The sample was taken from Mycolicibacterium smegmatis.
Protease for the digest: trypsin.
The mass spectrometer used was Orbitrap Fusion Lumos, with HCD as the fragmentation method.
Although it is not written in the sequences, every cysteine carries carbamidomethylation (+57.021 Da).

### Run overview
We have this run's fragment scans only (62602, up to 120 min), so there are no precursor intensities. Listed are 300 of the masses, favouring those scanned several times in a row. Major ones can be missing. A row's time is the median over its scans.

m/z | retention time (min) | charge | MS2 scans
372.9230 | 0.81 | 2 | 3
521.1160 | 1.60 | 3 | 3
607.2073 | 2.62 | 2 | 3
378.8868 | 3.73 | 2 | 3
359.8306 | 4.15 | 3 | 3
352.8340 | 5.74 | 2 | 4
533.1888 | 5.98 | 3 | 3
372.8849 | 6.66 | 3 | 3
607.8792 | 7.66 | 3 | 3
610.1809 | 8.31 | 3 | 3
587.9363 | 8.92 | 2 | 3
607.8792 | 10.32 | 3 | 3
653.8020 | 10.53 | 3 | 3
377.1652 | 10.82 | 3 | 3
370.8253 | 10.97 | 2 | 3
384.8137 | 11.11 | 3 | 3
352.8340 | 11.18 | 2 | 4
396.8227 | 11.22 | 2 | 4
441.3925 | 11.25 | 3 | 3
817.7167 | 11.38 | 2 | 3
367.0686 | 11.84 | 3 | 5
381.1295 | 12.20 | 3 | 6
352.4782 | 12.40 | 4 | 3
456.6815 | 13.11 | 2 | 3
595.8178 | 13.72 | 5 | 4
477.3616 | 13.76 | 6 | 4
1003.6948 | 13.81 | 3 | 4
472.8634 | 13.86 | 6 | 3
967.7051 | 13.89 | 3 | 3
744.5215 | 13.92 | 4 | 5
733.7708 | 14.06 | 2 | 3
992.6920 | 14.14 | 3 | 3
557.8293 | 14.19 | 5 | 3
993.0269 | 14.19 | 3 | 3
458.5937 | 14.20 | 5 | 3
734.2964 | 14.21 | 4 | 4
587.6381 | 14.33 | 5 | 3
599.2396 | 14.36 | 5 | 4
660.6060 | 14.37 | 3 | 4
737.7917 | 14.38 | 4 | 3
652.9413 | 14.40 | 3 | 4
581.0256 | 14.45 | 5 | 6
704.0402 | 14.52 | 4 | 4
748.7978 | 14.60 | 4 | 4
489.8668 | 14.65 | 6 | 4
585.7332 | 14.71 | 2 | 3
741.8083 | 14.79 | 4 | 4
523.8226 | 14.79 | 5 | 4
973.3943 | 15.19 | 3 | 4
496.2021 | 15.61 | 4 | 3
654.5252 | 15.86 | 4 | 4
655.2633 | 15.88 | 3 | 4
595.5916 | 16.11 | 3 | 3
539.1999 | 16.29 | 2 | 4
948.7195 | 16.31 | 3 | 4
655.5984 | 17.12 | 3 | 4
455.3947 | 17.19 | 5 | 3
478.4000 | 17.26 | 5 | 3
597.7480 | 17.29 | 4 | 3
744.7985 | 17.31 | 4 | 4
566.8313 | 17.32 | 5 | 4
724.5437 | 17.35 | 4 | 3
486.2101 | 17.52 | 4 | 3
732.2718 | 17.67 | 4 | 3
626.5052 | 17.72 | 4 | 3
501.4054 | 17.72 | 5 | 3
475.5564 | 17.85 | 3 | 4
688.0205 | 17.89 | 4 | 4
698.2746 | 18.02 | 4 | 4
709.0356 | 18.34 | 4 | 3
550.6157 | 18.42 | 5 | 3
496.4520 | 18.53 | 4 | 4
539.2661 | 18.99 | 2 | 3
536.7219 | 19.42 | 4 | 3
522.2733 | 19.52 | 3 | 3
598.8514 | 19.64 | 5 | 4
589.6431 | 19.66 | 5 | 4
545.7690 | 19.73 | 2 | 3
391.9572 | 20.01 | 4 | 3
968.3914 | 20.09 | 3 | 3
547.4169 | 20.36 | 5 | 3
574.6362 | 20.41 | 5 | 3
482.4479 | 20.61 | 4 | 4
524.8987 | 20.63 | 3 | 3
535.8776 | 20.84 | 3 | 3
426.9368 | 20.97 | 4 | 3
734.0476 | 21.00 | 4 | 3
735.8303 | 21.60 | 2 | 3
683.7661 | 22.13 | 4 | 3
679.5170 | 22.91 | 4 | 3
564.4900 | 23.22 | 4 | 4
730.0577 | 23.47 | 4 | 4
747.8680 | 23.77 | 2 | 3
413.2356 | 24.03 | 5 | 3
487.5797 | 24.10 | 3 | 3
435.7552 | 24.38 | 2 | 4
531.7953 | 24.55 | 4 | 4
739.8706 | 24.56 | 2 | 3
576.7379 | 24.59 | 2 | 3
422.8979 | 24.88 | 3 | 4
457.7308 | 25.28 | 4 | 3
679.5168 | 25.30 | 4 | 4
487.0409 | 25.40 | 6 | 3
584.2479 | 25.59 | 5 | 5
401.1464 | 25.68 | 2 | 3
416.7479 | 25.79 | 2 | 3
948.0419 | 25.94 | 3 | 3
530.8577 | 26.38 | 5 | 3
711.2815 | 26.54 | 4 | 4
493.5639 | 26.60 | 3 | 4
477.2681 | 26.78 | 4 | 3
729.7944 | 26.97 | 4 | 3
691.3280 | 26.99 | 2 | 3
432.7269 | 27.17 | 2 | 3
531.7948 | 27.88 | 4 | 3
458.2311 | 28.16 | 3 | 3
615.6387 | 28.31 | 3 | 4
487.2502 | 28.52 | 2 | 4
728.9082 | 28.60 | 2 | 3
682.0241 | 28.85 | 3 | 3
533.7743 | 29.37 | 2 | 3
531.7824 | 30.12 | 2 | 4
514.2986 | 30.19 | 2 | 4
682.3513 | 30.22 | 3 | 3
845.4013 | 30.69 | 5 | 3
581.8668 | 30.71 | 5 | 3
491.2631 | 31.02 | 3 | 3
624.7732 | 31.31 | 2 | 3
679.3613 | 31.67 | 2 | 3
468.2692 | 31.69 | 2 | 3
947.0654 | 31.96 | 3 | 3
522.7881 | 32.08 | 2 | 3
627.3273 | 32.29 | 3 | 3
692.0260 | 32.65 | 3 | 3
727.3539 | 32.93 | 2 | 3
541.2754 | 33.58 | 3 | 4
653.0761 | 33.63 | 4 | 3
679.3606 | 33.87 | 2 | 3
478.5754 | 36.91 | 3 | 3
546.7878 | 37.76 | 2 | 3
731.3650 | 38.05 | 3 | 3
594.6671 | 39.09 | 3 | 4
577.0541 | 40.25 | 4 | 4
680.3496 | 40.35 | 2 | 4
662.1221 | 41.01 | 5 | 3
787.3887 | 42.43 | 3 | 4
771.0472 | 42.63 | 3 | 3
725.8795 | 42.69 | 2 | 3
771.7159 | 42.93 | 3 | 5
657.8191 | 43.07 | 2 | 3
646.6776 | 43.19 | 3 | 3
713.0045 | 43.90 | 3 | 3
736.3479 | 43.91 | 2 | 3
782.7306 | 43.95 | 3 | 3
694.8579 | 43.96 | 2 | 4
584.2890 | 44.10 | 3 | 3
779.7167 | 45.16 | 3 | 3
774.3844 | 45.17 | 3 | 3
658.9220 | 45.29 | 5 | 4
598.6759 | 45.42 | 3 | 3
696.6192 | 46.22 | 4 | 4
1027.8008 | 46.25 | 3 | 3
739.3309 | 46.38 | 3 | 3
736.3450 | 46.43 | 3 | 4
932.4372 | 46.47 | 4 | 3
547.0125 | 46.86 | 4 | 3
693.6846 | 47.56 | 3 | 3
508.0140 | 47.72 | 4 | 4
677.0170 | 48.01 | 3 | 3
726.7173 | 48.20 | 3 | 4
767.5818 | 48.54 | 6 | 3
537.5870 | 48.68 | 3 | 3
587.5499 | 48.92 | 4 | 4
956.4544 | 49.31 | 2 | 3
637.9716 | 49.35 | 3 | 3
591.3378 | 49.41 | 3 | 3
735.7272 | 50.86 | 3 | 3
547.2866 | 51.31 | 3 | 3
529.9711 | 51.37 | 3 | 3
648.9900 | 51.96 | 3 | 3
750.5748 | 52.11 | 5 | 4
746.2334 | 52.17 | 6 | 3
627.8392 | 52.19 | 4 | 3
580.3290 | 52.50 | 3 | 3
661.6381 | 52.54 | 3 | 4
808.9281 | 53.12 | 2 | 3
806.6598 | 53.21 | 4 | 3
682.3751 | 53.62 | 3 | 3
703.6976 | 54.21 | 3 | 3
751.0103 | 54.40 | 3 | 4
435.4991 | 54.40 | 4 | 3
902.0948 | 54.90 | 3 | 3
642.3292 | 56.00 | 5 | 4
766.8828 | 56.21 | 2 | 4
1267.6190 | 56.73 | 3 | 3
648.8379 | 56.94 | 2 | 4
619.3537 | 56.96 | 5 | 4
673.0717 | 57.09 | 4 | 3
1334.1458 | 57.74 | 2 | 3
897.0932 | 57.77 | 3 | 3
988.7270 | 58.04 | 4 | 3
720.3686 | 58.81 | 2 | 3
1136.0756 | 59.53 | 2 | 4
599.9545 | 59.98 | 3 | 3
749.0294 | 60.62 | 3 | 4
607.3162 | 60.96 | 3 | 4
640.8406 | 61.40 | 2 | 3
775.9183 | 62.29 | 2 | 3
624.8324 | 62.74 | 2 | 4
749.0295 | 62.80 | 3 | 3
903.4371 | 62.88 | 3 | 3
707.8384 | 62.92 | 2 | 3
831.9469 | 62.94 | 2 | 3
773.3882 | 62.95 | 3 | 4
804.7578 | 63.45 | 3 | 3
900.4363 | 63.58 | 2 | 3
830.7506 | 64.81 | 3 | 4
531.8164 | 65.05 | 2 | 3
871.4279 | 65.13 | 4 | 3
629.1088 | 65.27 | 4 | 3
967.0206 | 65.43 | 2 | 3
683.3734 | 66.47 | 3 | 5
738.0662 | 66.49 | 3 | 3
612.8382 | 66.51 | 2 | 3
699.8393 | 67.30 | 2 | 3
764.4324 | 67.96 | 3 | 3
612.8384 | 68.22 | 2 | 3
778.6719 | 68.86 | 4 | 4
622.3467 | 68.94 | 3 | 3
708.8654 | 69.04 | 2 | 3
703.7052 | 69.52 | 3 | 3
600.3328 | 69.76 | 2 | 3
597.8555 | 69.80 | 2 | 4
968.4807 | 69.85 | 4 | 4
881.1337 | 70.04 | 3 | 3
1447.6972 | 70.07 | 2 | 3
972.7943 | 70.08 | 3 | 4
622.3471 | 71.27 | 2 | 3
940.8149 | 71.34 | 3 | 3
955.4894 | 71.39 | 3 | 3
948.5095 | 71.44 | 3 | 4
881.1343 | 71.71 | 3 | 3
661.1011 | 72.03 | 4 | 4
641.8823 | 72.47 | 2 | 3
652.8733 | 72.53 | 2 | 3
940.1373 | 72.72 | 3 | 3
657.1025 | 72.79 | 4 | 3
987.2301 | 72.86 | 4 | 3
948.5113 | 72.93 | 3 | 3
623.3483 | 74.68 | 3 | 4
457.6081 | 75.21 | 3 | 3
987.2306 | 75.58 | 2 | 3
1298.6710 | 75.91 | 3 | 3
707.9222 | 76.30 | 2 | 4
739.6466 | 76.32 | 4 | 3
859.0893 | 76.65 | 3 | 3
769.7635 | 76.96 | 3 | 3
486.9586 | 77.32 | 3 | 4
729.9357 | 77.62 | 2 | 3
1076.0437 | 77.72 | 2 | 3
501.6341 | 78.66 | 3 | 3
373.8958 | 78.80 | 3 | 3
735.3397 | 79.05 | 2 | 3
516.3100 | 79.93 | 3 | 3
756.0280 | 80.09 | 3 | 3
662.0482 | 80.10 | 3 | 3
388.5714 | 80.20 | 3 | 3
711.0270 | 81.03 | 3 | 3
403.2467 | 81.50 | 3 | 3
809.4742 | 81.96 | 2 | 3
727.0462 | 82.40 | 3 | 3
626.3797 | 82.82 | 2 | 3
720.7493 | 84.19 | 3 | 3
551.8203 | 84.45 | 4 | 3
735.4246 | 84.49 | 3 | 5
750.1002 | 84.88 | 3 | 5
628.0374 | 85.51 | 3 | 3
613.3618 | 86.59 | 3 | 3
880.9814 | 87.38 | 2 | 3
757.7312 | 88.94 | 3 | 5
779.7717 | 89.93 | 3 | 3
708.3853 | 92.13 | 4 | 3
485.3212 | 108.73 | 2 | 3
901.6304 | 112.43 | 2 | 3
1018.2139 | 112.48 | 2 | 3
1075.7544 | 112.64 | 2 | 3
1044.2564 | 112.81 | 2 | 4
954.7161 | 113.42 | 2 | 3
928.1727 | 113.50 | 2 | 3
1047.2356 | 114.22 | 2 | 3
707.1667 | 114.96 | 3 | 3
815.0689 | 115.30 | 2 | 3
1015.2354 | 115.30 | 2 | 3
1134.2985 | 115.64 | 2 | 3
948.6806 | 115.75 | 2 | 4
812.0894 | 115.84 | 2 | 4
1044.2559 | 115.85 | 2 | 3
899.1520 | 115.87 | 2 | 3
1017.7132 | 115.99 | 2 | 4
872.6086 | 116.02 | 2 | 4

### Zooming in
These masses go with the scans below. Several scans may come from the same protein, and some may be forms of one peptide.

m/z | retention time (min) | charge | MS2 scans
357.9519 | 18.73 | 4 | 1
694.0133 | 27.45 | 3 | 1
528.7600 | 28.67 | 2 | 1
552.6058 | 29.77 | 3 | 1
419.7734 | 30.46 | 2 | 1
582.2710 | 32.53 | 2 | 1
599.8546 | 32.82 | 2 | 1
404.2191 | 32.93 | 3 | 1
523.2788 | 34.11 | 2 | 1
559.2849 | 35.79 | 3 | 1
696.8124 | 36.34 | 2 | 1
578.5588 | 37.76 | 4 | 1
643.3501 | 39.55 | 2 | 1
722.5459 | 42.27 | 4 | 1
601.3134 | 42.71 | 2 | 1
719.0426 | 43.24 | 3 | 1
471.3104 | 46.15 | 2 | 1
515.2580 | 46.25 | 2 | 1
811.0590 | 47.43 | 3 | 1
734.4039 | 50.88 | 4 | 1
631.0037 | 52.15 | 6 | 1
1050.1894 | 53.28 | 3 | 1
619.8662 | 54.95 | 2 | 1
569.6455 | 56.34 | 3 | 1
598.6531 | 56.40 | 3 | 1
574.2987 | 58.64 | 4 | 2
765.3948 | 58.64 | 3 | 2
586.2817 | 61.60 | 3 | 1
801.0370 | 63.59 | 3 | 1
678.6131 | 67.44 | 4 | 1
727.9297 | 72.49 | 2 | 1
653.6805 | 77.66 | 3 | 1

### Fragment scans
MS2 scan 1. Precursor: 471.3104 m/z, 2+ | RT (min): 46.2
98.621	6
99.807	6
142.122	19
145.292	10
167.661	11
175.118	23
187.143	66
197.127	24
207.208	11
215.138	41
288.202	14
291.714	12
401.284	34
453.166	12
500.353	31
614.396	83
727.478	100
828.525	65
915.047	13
Ranked matches:
1) ITLNVILR (0.99)
Ion assignments:
mz,ion
175.118,y1
187.143,a2
197.127,b2-H2O
215.138,b2
288.202,y2
401.284,y3
500.353,y4
614.396,y5
727.478,y6
828.525,y7

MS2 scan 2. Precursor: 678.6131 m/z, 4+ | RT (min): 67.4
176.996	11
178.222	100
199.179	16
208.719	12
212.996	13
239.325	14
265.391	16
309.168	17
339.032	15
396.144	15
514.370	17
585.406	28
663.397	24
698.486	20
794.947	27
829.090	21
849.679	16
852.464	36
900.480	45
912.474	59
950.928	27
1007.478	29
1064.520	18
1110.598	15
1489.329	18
Ranked matches:
1) LIDRVEADPDFDQRDDILALLLR (0.90)
Ion assignments:
mz,ion
199.179,a2
514.370,y4
585.406,y5
663.397,y11 2+
698.486,y6
829.090,y21 3+
900.480,y15 2+
912.474,b8
950.928,b16 2+
1007.478,b17 2+

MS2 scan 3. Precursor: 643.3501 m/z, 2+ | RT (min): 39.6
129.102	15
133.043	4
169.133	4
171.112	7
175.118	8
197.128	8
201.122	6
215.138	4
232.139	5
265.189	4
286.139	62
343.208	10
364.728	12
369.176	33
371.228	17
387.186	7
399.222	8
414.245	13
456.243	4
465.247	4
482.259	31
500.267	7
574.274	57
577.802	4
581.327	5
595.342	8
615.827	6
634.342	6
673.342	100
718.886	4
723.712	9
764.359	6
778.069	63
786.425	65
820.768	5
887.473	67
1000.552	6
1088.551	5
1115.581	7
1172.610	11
Ranked matches:
1) IGDLTIVCAPAR (0.99)
Ion assignments:
mz,ion
133.043,immonium C(cam)
171.112,b2
175.118,y1
197.128,int LT-H2O
215.138,int LT
286.139,b3
343.208,y3
371.228,a4
387.186,int GDLT
399.222,b4
414.245,y4
482.259,b5-H2O
500.267,b5
574.274,y5
577.802,y11-H2O 2+
595.342,b6-H2O
634.342,p-H2O 2+
673.342,y6
786.425,y7
887.473,y8
1000.552,y9
1115.581,y10
1172.610,y11

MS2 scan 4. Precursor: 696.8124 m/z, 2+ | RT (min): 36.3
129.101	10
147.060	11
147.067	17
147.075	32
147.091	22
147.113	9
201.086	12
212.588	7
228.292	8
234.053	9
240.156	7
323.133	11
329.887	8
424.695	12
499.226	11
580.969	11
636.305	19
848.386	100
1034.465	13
Ranked matches:
1) EAASWPDGQEFR (0.90)
Ion assignments:
mz,ion
201.086,b2
424.695,y7 2+
636.305,y5
848.386,y7
1034.465,y8

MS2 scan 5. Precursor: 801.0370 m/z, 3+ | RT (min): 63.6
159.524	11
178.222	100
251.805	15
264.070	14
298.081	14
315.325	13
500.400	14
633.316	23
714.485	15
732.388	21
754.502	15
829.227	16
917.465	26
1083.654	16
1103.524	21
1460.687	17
Ranked matches:
1) MGAGEGYDFGSLIDAGQVDITER (0.60)
Ion assignments:
mz,ion
633.316,y5
732.388,y6
917.465,y8
1103.524,y10

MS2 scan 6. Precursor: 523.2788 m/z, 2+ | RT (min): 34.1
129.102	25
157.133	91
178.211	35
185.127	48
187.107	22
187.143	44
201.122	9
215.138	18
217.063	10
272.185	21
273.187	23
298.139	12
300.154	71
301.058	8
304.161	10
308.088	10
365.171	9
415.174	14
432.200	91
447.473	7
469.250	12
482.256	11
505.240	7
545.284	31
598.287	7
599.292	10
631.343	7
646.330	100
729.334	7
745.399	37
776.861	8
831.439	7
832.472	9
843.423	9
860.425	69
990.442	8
Ranked matches: unassigned

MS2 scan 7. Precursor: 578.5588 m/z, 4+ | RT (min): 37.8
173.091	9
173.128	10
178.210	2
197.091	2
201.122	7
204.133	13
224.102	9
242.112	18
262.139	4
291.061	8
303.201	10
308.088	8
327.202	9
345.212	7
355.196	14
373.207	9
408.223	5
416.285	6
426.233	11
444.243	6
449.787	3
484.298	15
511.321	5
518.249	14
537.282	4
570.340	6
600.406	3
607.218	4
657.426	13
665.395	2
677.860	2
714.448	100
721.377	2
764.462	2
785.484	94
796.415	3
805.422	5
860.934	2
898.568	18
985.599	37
Ranked matches:
1) VFVNIEPASPGINLDREERR (0.60)
Ion assignments:
mz,ion
373.207,y5 2+
537.282,y14 3+
677.860,y11 2+
721.377,y12 2+
796.415,y14-H2O 2+
805.422,y14 2+
860.934,y15-H2O 2+

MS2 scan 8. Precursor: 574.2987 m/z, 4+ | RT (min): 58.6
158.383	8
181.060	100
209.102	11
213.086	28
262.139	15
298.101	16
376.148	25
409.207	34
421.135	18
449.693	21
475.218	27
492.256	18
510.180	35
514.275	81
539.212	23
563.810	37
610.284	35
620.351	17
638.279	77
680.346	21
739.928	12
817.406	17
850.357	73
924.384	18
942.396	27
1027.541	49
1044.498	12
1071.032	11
Ranked matches:
1) AHLDMTESGLLVPIHWATFR (0.90)
Ion assignments:
mz,ion
209.102,b2
409.207,y6 2+
514.275,y8 2+
563.810,y9 2+
620.351,y10 2+
680.346,y5
817.406,y6
924.384,b9-H2O
942.396,b9
1027.541,y8

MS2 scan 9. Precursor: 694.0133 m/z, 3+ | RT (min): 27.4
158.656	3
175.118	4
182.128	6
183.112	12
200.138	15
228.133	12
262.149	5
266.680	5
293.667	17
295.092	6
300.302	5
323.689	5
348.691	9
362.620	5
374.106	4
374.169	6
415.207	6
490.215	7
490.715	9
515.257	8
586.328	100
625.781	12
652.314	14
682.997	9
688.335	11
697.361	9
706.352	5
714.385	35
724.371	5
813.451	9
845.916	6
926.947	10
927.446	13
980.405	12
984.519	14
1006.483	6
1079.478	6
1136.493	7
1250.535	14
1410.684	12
Ranked matches:
1) QVYAAHPDDVGNVQPNLSR (0.90)
Ion assignments:
mz,ion
175.118,y1
200.138,a2
228.133,b2
262.149,y2
293.667,y5 2+
348.691,y6-H2O 2+
374.169,b3-NH3
490.215,b9-H2O 2+
490.715,b9-H2O 2+ iso1
515.257,b5-H2O
586.328,y5
652.314,b6-H2O
688.335,p-NH3 3+
697.361,y6-NH3
714.385,y6
813.451,y7
926.947,y17 2+
927.446,y17 2+ iso1
980.405,b9-NH3
984.519,y9
1079.478,b10-NH3
1136.493,b11-NH3
1250.535,b12-NH3
1410.684,y13

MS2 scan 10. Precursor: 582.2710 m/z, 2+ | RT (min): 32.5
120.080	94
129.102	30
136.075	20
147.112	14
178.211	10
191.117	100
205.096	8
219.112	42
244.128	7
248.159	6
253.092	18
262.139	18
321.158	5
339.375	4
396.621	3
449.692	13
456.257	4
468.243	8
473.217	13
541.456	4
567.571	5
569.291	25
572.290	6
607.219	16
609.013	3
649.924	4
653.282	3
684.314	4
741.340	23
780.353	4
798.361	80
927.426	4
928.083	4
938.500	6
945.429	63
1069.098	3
Ranked matches:
1) AFFGGDTGYTK (0.99)
Ion assignments:
mz,ion
120.080,immonium F
129.102,y1-H2O
136.075,immonium Y
147.112,y1
191.117,a2
205.096,int FG
219.112,b2
248.159,y2
468.243,y4
473.217,y9 2+
569.291,y5
684.314,y6
741.340,y7
780.353,y8-H2O
798.361,y8
927.426,y9-H2O
945.429,y9

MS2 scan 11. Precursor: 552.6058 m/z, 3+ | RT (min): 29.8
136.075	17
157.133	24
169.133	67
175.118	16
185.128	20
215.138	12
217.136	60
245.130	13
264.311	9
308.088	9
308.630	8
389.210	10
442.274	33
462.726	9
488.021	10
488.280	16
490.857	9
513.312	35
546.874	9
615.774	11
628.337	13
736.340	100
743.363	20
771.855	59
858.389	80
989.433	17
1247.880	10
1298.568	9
Ranked matches:
1) LAAYRAEYDDVVDR (0.90)
Ion assignments:
mz,ion
136.075,immonium Y
157.133,a2
175.118,y1
185.128,b2
389.210,y3
488.280,y4
736.340,y12 2+
771.855,y13 2+
Further peaks fit a co-eluting peptide: LMDDDAPLGR, charge 2, m/z 551.76; its peaks: b2 245.130, y4 442.274, y5 513.312, y6 628.337, y7 743.363, y8 858.389, y9 989.433

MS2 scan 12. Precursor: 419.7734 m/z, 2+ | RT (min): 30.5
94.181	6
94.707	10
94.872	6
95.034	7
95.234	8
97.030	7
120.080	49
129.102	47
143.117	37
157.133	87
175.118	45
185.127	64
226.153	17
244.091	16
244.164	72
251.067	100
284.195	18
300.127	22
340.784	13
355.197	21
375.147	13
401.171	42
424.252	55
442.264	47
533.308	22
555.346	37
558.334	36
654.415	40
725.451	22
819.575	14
Ranked matches:
1) LAVLPTPK (0.95)
Ion assignments:
mz,ion
129.102,y1-H2O
157.133,a2
185.127,b2
226.153,y2-H2O
244.164,y2
284.195,b3
424.252,y4-H2O
442.264,y4
555.346,y5
654.415,y6
725.451,y7

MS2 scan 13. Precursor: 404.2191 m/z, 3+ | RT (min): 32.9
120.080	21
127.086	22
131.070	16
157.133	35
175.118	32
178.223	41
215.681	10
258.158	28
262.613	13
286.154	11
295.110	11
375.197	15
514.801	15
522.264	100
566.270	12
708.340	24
Ranked matches: not identified

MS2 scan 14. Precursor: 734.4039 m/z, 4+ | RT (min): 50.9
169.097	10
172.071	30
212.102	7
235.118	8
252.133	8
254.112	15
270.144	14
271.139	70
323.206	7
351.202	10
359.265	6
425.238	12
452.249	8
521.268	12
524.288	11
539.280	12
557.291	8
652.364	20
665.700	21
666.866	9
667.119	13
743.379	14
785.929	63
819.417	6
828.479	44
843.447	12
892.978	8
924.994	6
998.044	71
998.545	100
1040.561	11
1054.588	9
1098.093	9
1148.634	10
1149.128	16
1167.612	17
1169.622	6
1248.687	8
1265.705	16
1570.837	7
Ranked matches:
1) NGVPATVTSIPLVDPHAPKPDPSIGDLVK (0.99)
Ion assignments:
mz,ion
169.097,int PA
172.071,b2
235.118,int PH
252.133,int PAT-H2O
254.112,b3-NH3
270.144,int PAT
271.139,b3
323.206,int PKP
359.265,y3
425.238,int PLVD
524.288,y15 3+
557.291,int PATVTS
665.700,y19 3+
666.866,y26 4+
667.119,y26 4+ iso1
785.929,y15 2+
828.479,y8
843.447,y16 2+
892.978,y17 2+
998.044,y19 2+
998.545,y19 2+ iso1
1040.561,y10
1054.588,y20 2+
1098.093,y21 2+
1148.634,y22 2+
1149.128,y22 2+ iso1
1248.687,y24 2+
1265.705,y12

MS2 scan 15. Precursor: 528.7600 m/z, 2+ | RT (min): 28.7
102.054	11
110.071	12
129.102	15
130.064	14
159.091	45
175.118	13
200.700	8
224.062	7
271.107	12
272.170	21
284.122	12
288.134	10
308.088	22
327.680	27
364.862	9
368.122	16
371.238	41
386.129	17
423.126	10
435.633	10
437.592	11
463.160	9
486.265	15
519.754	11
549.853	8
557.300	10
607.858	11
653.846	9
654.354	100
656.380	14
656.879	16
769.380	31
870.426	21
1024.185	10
Ranked matches:
1) WTDPADVPR (0.99)
Ion assignments:
mz,ion
159.091,immonium W
175.118,y1
272.170,y2
284.122,int DPA
288.134,b2
327.680,y6 2+
371.238,y3
486.265,y4
519.754,p-H2O 2+
557.300,y5
654.354,y6
769.380,y7
870.426,y8

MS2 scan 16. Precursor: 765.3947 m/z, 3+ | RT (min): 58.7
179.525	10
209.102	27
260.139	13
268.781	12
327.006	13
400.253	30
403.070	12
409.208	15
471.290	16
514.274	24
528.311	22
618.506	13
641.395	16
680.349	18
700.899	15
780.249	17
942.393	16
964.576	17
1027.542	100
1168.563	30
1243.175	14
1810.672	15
Same neutral mass as scan 8, at another charge and at about the same time. Shared peaks include scan 8's b2, b9, y5, y6 2+, y8 and y8 2+.
Ranked matches:
1) AHLDMTESGLLVPIHWATFR (0.90)
Ion assignments:
mz,ion
209.102,b2
409.208,y6 2+
514.274,y8 2+
680.349,y5
942.393,b9
1027.542,y8
1168.563,b11
Further peaks fit a co-eluting peptide: VLTYAEVILGAPVGK, charge 2, m/z 765.45; its peaks: y4 400.253, y5 471.290, y6 528.311, y7 641.395

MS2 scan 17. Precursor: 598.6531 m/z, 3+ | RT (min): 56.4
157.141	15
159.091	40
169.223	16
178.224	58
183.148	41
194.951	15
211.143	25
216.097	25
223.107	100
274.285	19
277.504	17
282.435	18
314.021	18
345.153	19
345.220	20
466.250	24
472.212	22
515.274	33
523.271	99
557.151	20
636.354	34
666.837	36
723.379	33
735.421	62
Ranked matches:
1) NTTLWASWVVIGPGHR (0.90)
Ion assignments:
mz,ion
159.091,immonium W
216.097,b2
345.153,int WAS
466.250,y4
523.271,y5
636.354,y6
735.421,y7

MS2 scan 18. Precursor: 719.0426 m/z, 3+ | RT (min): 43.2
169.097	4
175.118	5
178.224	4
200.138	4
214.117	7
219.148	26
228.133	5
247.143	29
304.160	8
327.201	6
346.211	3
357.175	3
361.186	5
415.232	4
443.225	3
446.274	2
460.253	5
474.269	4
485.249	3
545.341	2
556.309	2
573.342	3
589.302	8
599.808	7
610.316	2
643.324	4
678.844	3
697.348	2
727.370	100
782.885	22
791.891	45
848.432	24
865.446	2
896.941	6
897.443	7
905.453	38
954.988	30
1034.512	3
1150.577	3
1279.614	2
Ranked matches:
1) VFVNIEPASPGINLDREER (0.99)
Ion assignments:
mz,ion
169.097,int PA
175.118,y1
200.138,int NI-CO
214.117,int VN
219.148,a2
228.133,int NI
247.143,b2
304.160,y2
327.201,int VNI
346.211,b3
357.175,int NIE
361.186,int FVN
443.225,b4-NH3
460.253,b4
474.269,int FVNI
545.341,a5
556.309,b5-NH3
573.342,b5
589.302,y4
599.808,y10 2+
610.316,int PGINLD
643.324,y11 2+
678.844,y12 2+
727.370,y13 2+
782.885,y14-H2O 2+
791.891,y14 2+
848.432,y15 2+
896.941,y16-NH3 2+
897.443,y16-NH3 2+ iso1
905.453,y16 2+
954.988,y17 2+

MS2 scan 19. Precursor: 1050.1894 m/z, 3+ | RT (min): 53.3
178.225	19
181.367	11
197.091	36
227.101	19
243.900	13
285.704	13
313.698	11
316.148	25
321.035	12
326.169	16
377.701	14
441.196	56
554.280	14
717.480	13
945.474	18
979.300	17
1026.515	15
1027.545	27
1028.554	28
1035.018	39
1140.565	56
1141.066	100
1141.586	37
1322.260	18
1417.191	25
Ranked matches:
1) [Acetyl]-TATPEVDLPNPYTGTGTIHNPATGAVAGEVR (0.60)
Ion assignments:
mz,ion
197.091,b2-H2O
316.148,b3
326.169,int PEV
441.196,int PEVD
554.280,int PEVDL
1027.545,y11
1028.554,y11 iso1
1035.018,y21 2+
1140.565,y23 2+
1141.066,y23 2+ iso1
1141.586,y12
1417.191,y28 2+

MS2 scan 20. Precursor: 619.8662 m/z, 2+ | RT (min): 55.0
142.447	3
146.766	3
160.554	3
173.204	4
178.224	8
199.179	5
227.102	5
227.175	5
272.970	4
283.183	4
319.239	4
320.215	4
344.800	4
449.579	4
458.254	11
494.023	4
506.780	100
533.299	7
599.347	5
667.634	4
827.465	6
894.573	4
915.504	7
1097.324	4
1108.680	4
Ranked matches:
1) IIPPWVTLGSR (0.90)
Ion assignments:
mz,ion
199.179,a2
227.175,b2
458.254,y8 2+
506.780,y9 2+
533.299,y5
915.504,y8

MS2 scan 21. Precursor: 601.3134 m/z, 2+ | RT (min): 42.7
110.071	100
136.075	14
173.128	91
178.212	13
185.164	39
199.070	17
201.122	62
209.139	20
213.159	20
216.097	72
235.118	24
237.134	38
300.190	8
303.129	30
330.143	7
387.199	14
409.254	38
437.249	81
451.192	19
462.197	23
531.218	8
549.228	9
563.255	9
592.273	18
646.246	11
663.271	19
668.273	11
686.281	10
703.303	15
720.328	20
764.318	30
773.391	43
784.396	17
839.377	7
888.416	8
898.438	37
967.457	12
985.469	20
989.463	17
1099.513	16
Ranked matches:
1) VLTDPIWSDR (0.90)
Ion assignments:
mz,ion
185.164,a2
213.159,b2
387.199,y6 2+
563.255,y4
773.391,y6
888.416,y7
989.463,y8

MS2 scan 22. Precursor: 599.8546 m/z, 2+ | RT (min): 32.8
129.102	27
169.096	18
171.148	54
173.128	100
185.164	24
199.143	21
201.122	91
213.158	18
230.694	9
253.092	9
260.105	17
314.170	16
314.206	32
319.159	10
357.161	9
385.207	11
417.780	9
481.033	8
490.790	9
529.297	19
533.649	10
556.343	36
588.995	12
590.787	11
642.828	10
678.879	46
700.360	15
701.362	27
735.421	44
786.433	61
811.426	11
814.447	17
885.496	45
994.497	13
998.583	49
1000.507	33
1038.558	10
Ranked matches:
1) TVLVTEPQLAK (0.90)
Ion assignments:
mz,ion
129.102,y1-H2O
173.128,a2
185.164,int VL-CO
201.122,b2
213.158,int VL
314.206,b3
385.207,y7-NH3 2+
490.790,y9-H2O 2+
556.343,y5
786.433,y7
885.496,y8
998.583,y9

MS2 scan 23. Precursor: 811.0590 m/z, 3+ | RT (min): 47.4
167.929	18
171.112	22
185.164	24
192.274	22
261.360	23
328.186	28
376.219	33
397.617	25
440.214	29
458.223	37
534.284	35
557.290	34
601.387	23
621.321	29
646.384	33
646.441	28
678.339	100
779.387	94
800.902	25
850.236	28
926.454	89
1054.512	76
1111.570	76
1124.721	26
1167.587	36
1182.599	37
Ranked matches:
1) AVSEAVIDNSDYIQFTGSSATGAK (0.90)
Ion assignments:
mz,ion
171.112,b2
328.186,int VID
376.219,y4
440.214,b5-H2O
458.223,b5
534.284,y6
557.290,b6
621.321,y7
678.339,y8
779.387,y9
926.454,y10
1054.512,y11
1167.587,y12

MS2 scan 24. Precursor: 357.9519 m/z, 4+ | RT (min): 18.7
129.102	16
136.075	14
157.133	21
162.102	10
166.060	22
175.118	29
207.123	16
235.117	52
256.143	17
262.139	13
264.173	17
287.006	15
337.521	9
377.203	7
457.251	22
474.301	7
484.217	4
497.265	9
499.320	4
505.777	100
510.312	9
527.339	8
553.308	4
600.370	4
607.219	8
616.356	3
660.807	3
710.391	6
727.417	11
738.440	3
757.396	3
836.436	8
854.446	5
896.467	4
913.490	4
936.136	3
Ranked matches:
1) LAPHPWAEPVRR (0.90)
Ion assignments:
mz,ion
157.133,a2
175.118,y1
207.123,int PH-CO
235.117,int PH
264.173,y4 2+
337.521,y8 3+
457.251,y7 2+
484.217,int PWAE
497.265,y8-NH3 2+
505.777,y8 2+
510.312,y4-NH3
527.339,y4
710.391,y6-NH3
727.417,y6
896.467,y7-NH3
913.490,y7

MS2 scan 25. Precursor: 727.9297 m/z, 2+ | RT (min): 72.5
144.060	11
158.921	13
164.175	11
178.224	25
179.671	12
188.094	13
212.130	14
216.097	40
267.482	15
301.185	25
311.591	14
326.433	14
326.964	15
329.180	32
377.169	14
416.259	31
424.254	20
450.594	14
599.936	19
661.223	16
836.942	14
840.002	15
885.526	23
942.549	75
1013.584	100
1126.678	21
Ranked matches:
1) SAGLLAGGWLLGALR (0.90)
Ion assignments:
mz,ion
216.097,b3
301.185,a4
329.180,b4
416.259,y4
424.254,b5-H2O
885.526,y8
942.549,y9
1013.584,y10

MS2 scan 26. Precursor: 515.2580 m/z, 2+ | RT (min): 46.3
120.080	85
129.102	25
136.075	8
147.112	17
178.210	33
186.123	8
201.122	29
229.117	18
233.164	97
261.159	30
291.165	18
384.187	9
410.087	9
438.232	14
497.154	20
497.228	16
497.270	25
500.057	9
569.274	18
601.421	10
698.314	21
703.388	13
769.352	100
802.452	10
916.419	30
Ranked matches:
1) LFAEMFGSK (0.99)
Ion assignments:
mz,ion
120.080,immonium F
129.102,y1-H2O
147.112,y1
233.164,a2
261.159,b2
291.165,y3
438.232,y4
569.274,y5
698.314,y6
769.352,y7
916.419,y8

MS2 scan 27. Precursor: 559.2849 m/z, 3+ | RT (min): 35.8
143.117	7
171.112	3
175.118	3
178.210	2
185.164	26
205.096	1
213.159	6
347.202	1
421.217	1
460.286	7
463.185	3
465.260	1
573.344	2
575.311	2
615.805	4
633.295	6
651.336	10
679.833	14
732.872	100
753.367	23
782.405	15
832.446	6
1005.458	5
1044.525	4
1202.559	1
Ranked matches:
1) AVFGADGEQLDELRR (0.99)
Ion assignments:
mz,ion
143.117,a2
171.112,b2
175.118,y1
465.260,y7 2+
573.344,y4
615.805,y10 2+
679.833,y12 2+
753.367,y13 2+
Further peaks fit a co-eluting peptide: LVYTRPDGLSDLTAR, charge 3, m/z 559.64; its peaks: b2 213.159, y3 347.202, y4 460.286, y5 575.311, y8 832.446, y10 1044.525

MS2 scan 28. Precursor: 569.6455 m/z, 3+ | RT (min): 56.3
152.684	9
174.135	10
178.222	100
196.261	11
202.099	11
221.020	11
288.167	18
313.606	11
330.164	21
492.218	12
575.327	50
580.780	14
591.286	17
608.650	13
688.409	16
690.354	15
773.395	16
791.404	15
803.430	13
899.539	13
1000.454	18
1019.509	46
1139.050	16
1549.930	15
Ranked matches:
1) RYGDVVTLDIPVFGR (0.99)
Ion assignments:
mz,ion
288.167,y5 2+
330.164,int TLD
492.218,b4
575.327,y5
591.286,b5
688.409,y6
690.354,b6
773.395,b7-H2O
791.404,b7
803.430,y7
1019.509,b9

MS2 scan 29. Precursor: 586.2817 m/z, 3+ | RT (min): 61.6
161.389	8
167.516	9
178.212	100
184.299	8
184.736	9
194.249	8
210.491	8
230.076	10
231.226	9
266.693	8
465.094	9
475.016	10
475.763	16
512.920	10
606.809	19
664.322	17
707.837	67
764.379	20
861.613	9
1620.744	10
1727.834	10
Ranked matches:
1) DNISDFDDFFRPIR (0.90)
Ion assignments:
mz,ion
230.076,b2
475.763,y7 2+
606.809,y9 2+
664.322,y10 2+
707.837,y11 2+
764.379,y12 2+

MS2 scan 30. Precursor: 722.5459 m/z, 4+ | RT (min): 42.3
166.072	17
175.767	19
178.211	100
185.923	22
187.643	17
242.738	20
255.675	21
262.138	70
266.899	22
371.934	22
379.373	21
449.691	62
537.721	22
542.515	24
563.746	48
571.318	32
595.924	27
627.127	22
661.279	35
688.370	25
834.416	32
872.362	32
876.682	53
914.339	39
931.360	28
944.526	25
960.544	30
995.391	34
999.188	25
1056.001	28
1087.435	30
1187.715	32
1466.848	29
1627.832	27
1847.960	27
Ranked matches: unassigned

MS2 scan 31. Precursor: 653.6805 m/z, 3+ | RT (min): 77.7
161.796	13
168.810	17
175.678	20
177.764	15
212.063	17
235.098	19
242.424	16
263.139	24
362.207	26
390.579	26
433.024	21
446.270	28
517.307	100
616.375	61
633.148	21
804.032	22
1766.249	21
Ranked matches:
1) VYVLESVYDQFVAATVR (0.90)
Ion assignments:
mz,ion
263.139,b2
362.207,b3
446.270,y4
517.307,y5
616.375,y6

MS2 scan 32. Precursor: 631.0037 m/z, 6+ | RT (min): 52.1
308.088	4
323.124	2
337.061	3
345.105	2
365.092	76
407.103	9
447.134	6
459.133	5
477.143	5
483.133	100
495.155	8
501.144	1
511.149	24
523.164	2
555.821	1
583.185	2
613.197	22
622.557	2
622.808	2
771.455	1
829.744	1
Ranked matches:
1) RLHAPPVPLEALPAVDAVVISHDHYDHLDIDTVR (0.60)
Ion assignments:
mz,ion
555.821,b10 2+
771.455,b7
829.744,y22 3+

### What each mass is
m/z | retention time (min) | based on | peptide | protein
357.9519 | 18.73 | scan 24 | LAPHPWAEPVRR | Zn-dependent hydrolase of the beta-lactamase fold-like protein (I7FSV3)
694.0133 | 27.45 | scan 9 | QVYAAHPDDVGNVQPNLSR | cyp138
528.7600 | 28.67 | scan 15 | WTDPADVPR | Aldehyde dehydrogenase (A0QQV4)
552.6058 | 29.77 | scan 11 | LAAYRAEYDDVVDR | cyp138
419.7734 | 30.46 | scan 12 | LAVLPTPK | cyp138
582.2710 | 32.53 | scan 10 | AFFGGDTGYTK | Zn-dependent hydrolase of the beta-lactamase fold-like protein (I7FSV3)
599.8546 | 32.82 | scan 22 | TVLVTEPQLAK | cyp138
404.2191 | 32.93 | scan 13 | no label | -
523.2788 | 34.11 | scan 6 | no label | -
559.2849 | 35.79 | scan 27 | AVFGADGEQLDELRR | cyp138
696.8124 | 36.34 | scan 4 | EAASWPDGQEFR | cyp138
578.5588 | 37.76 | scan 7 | VFVNIEPASPGINLDREERR (uncertain) | Zn-dependent hydrolase of the beta-lactamase fold-like protein (I7FSV3), if the peptide is right
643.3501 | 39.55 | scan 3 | IGDLTIVCAPAR | Zn-dependent hydrolase of the beta-lactamase fold-like protein (I7FSV3)
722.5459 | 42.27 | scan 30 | no label | -
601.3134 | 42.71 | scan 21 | VLTDPIWSDR | Zn-dependent hydrolase of the beta-lactamase fold-like protein (I7FSV3)
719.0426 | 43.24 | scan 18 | VFVNIEPASPGINLDREER | Zn-dependent hydrolase of the beta-lactamase fold-like protein (I7FSV3)
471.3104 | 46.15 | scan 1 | ITLNVILR | cyp138
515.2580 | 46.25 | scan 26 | LFAEMFGSK | Zn-dependent hydrolase of the beta-lactamase fold-like protein (I7FSV3)
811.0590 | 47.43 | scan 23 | AVSEAVIDNSDYIQFTGSSATGAK | Aldehyde dehydrogenase (A0QQV4)
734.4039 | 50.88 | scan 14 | NGVPATVTSIPLVDPHAPKPDPSIGDLVK | Conserved transmembrane protein (I7GG68)
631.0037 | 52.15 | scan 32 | RLHAPPVPLEALPAVDAVVISHDHYDHLDIDTVR (uncertain) | Zn-dependent hydrolase of the beta-lactamase fold-like protein (I7FSV3), if the peptide is right
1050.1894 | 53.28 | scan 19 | [Acetyl]-TATPEVDLPNPYTGTGTIHNPATGAVAGEVR (uncertain) | Aldehyde dehydrogenase (A0QQV4), if the peptide is right
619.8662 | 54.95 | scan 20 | IIPPWVTLGSR | cyp138
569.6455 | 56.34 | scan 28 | RYGDVVTLDIPVFGR | cyp138
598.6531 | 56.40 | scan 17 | NTTLWASWVVIGPGHR | Zn-dependent hydrolase of the beta-lactamase fold-like protein (I7FSV3)
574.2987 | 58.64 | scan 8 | AHLDMTESGLLVPIHWATFR | Zn-dependent hydrolase of the beta-lactamase fold-like protein (I7FSV3)
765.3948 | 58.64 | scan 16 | AHLDMTESGLLVPIHWATFR | Zn-dependent hydrolase of the beta-lactamase fold-like protein (I7FSV3)
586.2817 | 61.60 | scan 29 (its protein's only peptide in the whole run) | DNISDFDDFFRPIR | MmpL4 protein (A0QP02) (rests on one peptide)
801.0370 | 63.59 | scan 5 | MGAGEGYDFGSLIDAGQVDITER (uncertain) | Aldehyde dehydrogenase (A0QQV4), if the peptide is right
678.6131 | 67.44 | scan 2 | LIDRVEADPDFDQRDDILALLLR | cyp138
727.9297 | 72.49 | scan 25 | SAGLLAGGWLLGALR | Zn-dependent hydrolase of the beta-lactamase fold-like protein (I7FSV3)
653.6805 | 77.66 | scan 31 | VYVLESVYDQFVAATVR | Aldehyde dehydrogenase (A0QQV4)

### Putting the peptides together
- Scans 1, 2, 4, 9, 11, 12, 20, 22, 27 and 28: 10 peptides of Cytochrome P450 138 cyp138 (cyp138, I7GAW4). These scans cover residues 69-113, 158-169, 177-218 and 230-266 of its 470 residues.
- Scans 3, 8, 10, 16, 17, 18, 21, 24, 25 and 26: 9 peptides of Zn-dependent hydrolase of the beta-lactamase fold-like protein (MSMEI_5488, I7FSV3). These scans cover residues 12-26, 53-71, 74-82, 126-135, 220-231, 241-267 and 306-337 of its 371 residues. Scans 7 and 32 may belong here too.
- Scans 15, 23 and 31: 3 peptides of Aldehyde dehydrogenase (MSMEG_0889, A0QQV4). These scans cover residues 33-41, 206-229 and 284-300 of its 509 residues. Scans 5 and 19 may belong here too.